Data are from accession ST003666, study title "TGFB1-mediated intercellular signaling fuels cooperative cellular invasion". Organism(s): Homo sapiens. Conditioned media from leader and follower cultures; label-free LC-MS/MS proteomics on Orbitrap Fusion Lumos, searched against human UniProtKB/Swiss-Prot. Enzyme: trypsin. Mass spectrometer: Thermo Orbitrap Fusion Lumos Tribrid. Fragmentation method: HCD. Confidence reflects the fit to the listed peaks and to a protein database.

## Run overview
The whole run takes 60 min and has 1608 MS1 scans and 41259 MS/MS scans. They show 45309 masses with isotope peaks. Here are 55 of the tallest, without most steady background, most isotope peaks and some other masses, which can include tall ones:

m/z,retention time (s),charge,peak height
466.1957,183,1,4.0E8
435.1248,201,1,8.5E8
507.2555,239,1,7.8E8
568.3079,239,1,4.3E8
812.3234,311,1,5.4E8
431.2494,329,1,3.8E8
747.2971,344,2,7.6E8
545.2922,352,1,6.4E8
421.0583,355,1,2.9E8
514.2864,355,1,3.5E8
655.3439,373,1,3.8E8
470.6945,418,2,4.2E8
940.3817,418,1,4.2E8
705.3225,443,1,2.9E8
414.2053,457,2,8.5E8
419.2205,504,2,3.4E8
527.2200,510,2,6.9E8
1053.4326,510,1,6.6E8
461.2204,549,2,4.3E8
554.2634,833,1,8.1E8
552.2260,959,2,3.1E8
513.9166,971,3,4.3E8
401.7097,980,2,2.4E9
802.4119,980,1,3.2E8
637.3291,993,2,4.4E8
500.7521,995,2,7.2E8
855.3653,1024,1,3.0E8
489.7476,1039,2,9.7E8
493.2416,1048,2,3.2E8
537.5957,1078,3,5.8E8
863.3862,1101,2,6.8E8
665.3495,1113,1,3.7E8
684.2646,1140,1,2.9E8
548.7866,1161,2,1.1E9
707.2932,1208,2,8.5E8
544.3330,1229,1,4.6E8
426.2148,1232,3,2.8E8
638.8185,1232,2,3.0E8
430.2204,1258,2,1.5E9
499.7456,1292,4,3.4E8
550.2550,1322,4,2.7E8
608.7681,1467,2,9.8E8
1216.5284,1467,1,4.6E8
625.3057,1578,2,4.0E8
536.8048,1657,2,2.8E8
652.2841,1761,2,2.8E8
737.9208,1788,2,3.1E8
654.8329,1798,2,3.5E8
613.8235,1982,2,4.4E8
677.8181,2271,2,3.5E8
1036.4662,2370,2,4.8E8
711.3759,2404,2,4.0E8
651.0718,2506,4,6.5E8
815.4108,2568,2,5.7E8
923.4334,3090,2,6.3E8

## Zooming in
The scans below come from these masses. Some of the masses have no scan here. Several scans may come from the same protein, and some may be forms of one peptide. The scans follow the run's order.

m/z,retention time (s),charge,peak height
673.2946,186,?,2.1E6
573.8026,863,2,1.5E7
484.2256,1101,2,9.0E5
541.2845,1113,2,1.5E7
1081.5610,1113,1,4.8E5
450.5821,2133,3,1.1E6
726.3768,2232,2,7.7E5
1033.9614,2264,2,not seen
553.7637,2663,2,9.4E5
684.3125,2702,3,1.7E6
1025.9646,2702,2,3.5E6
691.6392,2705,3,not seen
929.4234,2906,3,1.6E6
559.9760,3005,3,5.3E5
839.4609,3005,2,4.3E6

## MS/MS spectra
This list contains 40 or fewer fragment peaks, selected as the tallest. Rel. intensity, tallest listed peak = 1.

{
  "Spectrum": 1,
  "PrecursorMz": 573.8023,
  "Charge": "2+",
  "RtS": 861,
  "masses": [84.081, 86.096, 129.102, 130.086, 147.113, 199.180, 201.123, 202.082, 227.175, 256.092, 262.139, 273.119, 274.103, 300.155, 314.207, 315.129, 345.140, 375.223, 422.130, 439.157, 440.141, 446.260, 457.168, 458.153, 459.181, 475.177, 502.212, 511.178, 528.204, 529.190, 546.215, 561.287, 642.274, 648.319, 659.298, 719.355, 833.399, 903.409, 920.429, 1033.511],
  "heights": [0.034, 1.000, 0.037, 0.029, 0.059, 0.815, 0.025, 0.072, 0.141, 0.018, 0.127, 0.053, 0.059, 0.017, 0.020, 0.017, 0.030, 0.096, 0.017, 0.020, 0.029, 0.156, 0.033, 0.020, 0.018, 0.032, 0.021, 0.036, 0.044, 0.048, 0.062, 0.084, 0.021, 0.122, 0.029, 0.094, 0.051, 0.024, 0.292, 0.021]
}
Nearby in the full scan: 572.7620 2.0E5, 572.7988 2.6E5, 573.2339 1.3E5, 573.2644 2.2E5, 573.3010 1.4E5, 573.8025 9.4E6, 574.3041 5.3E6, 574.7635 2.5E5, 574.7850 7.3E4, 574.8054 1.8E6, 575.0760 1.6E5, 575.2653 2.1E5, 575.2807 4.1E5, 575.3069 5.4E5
Hits: {"LISNASDALDK": "secure"}
Protein: Heat shock protein HSP 90-beta (HSP90AB1, P08238) (or a close relative)
Peak annotations:
- 84.081: Imm-K-NH3
- 86.096: Imm-L/I
- 129.102: y1-H2O
- 130.086: y1-NH3
- 147.113: y1
- 199.180: a2
- 201.123: int IS
- 202.082: int SN
- 227.175: b2
- 256.092: int ASD-H2O
- 262.139: y2
- 273.119: int SNA
- 274.103: int ASD
- 300.155: int DAL
- 314.207: b3
- 345.140: int ASDA
- 375.223: y3
- 446.260: y4
- 561.287: y5
- 648.319: y6
- 719.355: y7
- 833.399: y8
- 903.409: y9-NH3
- 920.429: y9
- 1033.511: y10

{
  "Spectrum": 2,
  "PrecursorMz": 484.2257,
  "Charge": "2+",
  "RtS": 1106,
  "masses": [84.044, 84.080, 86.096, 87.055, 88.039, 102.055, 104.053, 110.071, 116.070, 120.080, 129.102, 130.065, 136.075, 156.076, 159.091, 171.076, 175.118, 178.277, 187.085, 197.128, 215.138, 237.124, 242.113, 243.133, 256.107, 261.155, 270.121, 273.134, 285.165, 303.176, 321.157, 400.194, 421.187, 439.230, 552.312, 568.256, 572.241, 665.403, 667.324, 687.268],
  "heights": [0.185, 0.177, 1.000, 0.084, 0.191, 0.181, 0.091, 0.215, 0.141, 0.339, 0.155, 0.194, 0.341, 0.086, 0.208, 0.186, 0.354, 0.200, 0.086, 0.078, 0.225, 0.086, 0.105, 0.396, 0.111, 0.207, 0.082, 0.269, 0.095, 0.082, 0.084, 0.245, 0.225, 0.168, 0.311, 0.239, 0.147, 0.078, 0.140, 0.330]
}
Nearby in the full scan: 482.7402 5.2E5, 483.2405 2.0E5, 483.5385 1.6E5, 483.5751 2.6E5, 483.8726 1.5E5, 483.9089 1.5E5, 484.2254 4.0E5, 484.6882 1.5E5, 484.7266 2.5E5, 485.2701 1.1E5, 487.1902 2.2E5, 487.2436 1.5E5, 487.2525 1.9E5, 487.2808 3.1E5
Hits: {"NWVFC[Carbamidomethyl]GGK": "probable"}
Protein: Protein FAM3C (FAM3C, Q92520)
Peak annotations:
- 84.080: Imm-K-NH3
- 87.055: a1
- 120.080: Imm-F
- 129.102: y1-H2O
- 159.091: Imm-W
- 261.155: y3
- 273.134: a2
- 421.187: y4
- 568.256: y5
- 667.324: y6

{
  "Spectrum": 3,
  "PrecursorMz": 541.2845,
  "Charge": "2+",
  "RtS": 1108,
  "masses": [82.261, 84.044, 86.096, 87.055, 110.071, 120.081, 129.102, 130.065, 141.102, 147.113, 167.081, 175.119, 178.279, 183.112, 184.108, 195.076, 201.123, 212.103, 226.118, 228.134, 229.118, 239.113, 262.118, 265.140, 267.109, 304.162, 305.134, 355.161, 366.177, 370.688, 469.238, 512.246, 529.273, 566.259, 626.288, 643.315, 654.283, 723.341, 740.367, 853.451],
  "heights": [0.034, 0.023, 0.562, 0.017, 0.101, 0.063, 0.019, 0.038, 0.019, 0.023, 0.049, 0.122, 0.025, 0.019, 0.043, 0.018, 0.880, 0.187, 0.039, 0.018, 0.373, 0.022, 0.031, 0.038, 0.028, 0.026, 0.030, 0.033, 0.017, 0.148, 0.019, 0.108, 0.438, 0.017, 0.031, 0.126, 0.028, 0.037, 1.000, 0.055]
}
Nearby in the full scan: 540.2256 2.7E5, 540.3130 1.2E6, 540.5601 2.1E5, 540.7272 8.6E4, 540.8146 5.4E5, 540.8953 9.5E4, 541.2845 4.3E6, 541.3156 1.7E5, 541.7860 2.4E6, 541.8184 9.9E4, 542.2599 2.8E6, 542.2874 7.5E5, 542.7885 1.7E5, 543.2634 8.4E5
Hits: {"DIIPNPQER": "secure"}
Protein: Heat shock protein HSP 90-beta (HSP90AB1, P08238) (or a close relative)
Peak annotations:
- 84.044: Imm-E-H2O
- 86.096: Imm-L/I
- 87.055: Imm-N
- 175.119: y1
- 184.108: int PN-CO
- 201.123: a2
- 212.103: int PN
- 226.118: int PQ
- 229.118: b2
- 265.140: y4(2+)
- 304.162: y2
- 355.161: int PQE
- 370.688: y6(2+)
- 512.246: y4-NH3
- 529.273: y4
- 566.259: int PNPQE
- 626.288: y5-NH3
- 643.315: y5
- 723.341: y6-NH3
- 740.367: y6
- 853.451: y7

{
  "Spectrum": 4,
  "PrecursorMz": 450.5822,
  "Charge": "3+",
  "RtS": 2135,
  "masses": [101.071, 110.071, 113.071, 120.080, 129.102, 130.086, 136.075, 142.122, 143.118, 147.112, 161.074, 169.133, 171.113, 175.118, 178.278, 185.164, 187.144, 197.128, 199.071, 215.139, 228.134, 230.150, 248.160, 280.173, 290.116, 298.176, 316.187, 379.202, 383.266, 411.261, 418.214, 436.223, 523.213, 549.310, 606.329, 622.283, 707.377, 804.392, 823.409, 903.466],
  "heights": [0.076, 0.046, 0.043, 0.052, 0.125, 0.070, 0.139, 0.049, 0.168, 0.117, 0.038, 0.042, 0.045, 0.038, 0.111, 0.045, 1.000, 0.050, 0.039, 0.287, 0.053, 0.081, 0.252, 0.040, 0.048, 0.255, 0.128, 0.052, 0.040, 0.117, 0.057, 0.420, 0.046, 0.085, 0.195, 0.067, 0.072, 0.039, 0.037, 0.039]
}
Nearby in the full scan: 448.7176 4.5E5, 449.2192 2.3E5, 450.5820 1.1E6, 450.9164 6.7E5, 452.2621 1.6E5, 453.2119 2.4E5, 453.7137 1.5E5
Hits: {"TLTIVDTGIGMTK": "uncertain", "TLTLVDTGIGMTK": "uncertain"}
Protein: Heat shock protein HSP 90-beta (HSP90AB1, P08238) (or a close relative)
Peak annotations for the leading candidate:
- 129.102: y1-H2O
- 130.086: y1-NH3
- 143.118: int GI-CO
- 147.112: y1
- 171.113: int GI
- 187.144: a2
- 197.128: b2-H2O
- 215.139: b2
- 228.134: int GIG
- 230.150: y2-H2O
- 248.160: y2
- 290.116: int GMT
- 298.176: b3-H2O
- 316.187: b3
- 379.202: y3
- 411.261: b4-H2O
- 418.214: y4-H2O
- 436.223: y4
- 549.310: y5
- 606.329: y6
- 707.377: y7
- 804.392: y8-H2O
- 903.466: y9-H2O

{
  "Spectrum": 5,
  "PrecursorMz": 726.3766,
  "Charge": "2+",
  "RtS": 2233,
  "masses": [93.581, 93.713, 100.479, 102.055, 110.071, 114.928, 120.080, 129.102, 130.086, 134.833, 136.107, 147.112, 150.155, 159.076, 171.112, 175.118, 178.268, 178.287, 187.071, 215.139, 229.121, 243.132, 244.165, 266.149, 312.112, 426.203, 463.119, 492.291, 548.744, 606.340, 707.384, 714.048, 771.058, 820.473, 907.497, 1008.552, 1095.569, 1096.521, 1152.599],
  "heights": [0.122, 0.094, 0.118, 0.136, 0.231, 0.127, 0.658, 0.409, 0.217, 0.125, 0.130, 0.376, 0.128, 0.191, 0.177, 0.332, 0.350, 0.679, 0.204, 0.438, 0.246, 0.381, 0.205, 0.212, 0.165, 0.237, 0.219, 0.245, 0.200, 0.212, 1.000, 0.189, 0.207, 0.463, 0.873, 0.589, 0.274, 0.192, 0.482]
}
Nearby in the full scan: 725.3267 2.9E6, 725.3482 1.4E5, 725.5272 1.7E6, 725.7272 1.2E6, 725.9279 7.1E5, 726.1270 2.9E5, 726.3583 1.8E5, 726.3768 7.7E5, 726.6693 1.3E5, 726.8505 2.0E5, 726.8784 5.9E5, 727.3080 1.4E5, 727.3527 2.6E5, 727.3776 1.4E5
Hits: {"ADLGSTSITNLGFR": "secure"}
Protein: Protein FAM3C (FAM3C, Q92520)
Peak annotations:
- 120.080: Imm-F
- 159.076: a2
- 171.112: int LG
- 175.118: y1
- 187.071: b2
- 215.139: int IT
- 426.203: b5-H2O
- 492.291: y4
- 606.340: y5
- 707.384: y6
- 820.473: y7
- 907.497: y8
- 1008.552: y9
- 1095.569: y10
- 1152.599: y11

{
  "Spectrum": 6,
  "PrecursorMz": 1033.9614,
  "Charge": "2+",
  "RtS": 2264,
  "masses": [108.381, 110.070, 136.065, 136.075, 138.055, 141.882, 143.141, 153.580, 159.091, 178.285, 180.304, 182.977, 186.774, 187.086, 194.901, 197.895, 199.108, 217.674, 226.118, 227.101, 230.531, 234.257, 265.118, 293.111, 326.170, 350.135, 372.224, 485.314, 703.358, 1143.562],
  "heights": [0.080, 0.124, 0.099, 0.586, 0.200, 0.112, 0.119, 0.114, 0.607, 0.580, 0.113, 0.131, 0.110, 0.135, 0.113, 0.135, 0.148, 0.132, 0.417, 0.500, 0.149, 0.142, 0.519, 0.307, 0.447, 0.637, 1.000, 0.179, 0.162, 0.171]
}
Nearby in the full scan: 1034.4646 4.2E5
Hits: {"YEGWPEVVEM[Oxidation]EGC[Carbamidomethyl]IPQK": "probable"}
Protein: Protein FAM3C (FAM3C, Q92520)
Peak annotations:
- 136.075: Imm-Y
- 159.091: Imm-W
- 199.108: int PE-CO
- 226.118: int PQ
- 227.101: int PE
- 265.118: a2
- 293.111: b2
- 326.170: int PEV
- 350.135: b3
- 372.224: y3
- 485.314: y4

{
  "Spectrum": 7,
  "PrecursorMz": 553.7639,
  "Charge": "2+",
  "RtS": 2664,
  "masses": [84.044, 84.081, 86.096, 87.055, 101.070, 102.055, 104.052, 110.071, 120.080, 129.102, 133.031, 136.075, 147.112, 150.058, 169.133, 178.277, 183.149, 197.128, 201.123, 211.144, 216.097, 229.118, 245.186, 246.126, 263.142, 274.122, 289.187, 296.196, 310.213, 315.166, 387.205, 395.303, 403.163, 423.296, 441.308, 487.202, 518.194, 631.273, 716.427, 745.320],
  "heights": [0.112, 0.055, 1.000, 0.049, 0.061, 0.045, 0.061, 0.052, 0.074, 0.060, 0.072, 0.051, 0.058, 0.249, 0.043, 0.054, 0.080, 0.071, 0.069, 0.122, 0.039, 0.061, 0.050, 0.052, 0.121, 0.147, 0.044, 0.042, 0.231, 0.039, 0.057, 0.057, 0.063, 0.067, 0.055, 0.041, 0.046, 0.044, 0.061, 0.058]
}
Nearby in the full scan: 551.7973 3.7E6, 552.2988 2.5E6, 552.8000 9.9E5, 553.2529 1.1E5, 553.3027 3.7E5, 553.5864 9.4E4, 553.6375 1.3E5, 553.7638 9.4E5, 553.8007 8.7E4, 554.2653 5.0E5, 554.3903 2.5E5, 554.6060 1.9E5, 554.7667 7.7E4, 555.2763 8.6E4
Hits: {"IC[Carbamidomethyl]LEDNVLM": "secure"}
Protein: Protein FAM3C (FAM3C, Q92520)
Peak annotations:
- 84.044: Imm-E-H2O
- 86.096: Imm-L/I
- 87.055: Imm-N
- 102.055: Imm-E
- 104.052: Imm-M
- 150.058: y1
- 246.126: a2
- 263.142: y2
- 274.122: b2
- 387.205: b3
- 403.163: int C[Carbamidomethyl]LE
- 518.194: int C[Carbamidomethyl]LED
- 631.273: b5
- 745.320: b6

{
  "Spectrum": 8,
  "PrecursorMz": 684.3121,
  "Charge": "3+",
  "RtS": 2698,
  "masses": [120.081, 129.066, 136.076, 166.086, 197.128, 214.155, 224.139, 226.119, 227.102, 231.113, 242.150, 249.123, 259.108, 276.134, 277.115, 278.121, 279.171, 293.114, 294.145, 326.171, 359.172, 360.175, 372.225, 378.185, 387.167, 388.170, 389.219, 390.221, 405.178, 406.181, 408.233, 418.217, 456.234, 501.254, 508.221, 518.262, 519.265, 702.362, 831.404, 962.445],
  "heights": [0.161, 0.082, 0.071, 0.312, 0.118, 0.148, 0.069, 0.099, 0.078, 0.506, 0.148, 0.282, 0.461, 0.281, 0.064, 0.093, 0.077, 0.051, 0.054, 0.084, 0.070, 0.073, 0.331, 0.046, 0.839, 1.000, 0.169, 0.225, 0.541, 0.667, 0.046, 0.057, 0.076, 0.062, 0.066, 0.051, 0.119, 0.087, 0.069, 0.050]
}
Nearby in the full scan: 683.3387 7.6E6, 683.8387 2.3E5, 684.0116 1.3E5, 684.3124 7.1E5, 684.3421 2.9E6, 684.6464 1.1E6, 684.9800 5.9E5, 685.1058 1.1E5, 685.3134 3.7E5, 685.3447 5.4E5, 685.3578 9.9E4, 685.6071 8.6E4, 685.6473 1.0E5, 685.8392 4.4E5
Hits: {"YEGWPEVVEMEGC[Carbamidomethyl]IPQK": "probable"}
Protein: Protein FAM3C (FAM3C, Q92520)
Peak annotations:
- 136.076: Imm-Y
- 293.114: b2
- 372.225: y3
- 702.362: y6
- 831.404: y7
- 962.445: y8

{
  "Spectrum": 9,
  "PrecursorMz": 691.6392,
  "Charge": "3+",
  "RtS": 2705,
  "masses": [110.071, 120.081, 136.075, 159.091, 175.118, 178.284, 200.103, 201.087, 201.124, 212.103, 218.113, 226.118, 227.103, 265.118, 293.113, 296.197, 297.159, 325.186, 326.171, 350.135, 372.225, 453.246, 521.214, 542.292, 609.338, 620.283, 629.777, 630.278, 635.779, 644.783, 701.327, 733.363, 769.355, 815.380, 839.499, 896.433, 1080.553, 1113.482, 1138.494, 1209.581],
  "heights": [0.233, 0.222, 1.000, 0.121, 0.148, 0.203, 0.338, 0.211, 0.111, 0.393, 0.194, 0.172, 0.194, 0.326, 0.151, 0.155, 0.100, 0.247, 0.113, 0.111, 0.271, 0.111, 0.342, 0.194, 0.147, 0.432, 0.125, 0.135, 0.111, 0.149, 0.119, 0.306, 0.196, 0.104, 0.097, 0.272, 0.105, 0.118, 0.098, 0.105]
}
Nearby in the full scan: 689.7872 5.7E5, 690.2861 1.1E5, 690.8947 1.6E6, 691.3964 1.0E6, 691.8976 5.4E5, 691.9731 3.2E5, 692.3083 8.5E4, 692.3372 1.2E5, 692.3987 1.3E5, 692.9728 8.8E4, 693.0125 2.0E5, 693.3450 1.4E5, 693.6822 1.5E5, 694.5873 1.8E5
Hits: {"YEGWPEVVEMEGC[Carbamidomethyl]IPQK, carrying a sodium ion in place of a proton (+21.982 Da) at an undetermined site": "uncertain"}
Protein: Protein FAM3C (FAM3C, Q92520), if the peptide is right
Peak annotations:
- 136.075: Imm-Y
- 159.091: Imm-W
- 265.118: a2
- 293.113: b2
- 326.171: int PEV
- 350.135: b3
- 372.225: y3
- 769.355: y13(2+)

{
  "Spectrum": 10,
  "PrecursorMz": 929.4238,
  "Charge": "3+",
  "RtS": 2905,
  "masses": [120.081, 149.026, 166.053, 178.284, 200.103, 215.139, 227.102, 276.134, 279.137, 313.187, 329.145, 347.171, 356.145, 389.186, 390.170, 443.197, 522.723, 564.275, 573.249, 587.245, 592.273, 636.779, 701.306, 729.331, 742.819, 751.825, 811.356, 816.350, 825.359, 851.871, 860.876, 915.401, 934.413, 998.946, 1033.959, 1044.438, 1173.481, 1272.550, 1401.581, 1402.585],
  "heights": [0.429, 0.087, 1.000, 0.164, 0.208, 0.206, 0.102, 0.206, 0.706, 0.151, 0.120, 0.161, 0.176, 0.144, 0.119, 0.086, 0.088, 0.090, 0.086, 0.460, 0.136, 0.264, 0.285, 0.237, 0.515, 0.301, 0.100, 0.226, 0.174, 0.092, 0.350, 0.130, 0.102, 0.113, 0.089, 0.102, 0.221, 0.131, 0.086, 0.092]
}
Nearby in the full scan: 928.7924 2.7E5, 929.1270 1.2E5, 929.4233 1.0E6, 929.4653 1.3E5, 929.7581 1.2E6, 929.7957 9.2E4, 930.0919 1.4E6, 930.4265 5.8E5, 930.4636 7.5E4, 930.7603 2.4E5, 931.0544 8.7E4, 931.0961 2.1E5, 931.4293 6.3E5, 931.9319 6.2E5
Hits: {"PEEVHHGEEEVETFAFQAEIAQLM[Oxidation]": "secure"}
Protein: Heat shock protein HSP 90-beta (HSP90AB1, P08238)
Peak annotations:
- 120.081: Imm-F
- 166.053: y1
- 200.103: int QA
- 215.139: y2-CH4SO
- 227.102: b2
- 276.134: int FQ
- 279.137: y2
- 313.187: int IAQ
- 329.145: int QAE
- 347.171: int AFQ
- 356.145: b3
- 389.186: y3-H2O
- 390.170: y3-NH3
- 522.723: b9(2+)
- 564.275: a5
- 587.245: b10(2+)
- 592.273: b5
- 636.779: b11(2+)
- 701.306: b12(2+)
- 729.331: b6
- 742.819: b13-H2O(2+)
- 751.825: b13(2+)
- 816.350: b14-H2O(2+)
- 825.359: b14(2+)
- 851.871: b15-H2O(2+)
- 860.876: b15(2+)
- 915.401: b8
- 934.413: b16(2+)
- 1033.959: b18(2+)
- 1044.438: b9
- 1173.481: b10
- 1272.550: b11
- 1401.581: b12
- 1402.585: b12+i

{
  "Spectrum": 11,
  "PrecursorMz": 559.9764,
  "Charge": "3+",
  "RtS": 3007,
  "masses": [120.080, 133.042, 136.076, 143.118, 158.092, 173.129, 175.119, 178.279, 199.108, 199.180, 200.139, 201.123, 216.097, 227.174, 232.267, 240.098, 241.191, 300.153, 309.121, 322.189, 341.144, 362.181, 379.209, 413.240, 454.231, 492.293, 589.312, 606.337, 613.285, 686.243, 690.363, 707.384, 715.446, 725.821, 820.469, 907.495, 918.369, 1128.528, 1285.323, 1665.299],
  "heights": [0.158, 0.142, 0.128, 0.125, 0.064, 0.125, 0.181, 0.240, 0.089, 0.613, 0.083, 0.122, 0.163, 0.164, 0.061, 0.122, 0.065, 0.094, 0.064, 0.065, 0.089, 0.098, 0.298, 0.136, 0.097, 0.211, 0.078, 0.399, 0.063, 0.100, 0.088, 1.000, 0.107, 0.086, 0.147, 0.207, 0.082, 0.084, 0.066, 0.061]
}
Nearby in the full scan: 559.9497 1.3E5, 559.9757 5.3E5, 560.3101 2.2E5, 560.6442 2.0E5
Relative to scan 5, the neutral mass is about 226.17 Da heavier. Shared peaks include scan 5's y1, y4, y5, y6, y7 and y8. Moved by the same mass: that scan's b2 to 413.240 (b4 here).
Hits: {"LIADLGSTSITNLGFR": "secure"}
Protein: Protein FAM3C (FAM3C, Q92520)
Peak annotations:
- 120.080: Imm-F
- 158.092: y1-NH3
- 173.129: int SI-CO
- 175.119: y1
- 199.180: a2
- 201.123: int SI
- 216.097: int TN
- 227.174: b2
- 300.153: int IAD
- 322.189: y2
- 362.181: y3-NH3
- 379.209: y3
- 413.240: b4
- 492.293: y4
- 589.312: y5-NH3
- 606.337: y5
- 690.363: y6-NH3
- 707.384: y6
- 820.469: y7
- 907.495: y8

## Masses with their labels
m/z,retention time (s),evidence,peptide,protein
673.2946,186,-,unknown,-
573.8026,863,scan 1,LISNASDALDK,HSP90AB1 (or a close relative)
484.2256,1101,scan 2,NWVFC[Carbamidomethyl]GGK,FAM3C
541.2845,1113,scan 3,DIIPNPQER,HSP90AB1 (or a close relative)
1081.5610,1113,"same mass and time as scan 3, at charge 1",DIIPNPQER,HSP90AB1 (or a close relative)
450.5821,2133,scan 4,TLTIVDTGIGMTK (I or L uncertain),HSP90AB1 (or a close relative)
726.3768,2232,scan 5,ADLGSTSITNLGFR,FAM3C
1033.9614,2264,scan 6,YEGWPEVVEM[Oxidation]EGC[Carbamidomethyl]IPQK,FAM3C
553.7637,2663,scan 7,IC[Carbamidomethyl]LEDNVLM,FAM3C
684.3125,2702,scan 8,YEGWPEVVEMEGC[Carbamidomethyl]IPQK,FAM3C
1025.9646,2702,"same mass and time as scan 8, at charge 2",YEGWPEVVEMEGC[Carbamidomethyl]IPQK,FAM3C
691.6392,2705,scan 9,"YEGWPEVVEMEGC[Carbamidomethyl]IPQK plus a sodium ion in place of a proton (+21.982 Da), site not determined (only a guess)","FAM3C, if the peptide is right"
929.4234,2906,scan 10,PEEVHHGEEEVETFAFQAEIAQLM[Oxidation],HSP90AB1
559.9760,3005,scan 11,LIADLGSTSITNLGFR,FAM3C
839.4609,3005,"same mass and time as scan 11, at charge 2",LIADLGSTSITNLGFR,FAM3C

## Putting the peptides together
- Scans 1, 3, 4 and 10: 4 peptides of Heat shock protein HSP 90-beta (HSP90AB1, P08238). These scans cover residues 2-25, 43-53 and 74-95 of its 724 residues. 3 of the peptides could also come from a close relative.
- Scans 2, 5, 6, 7, 8 and 11: 5 peptides of Protein FAM3C (FAM3C, Q92520). These scans cover residues 85-93, 164-179, 181-188 and 209-225 of its 227 residues. Scan 9 may belong here too.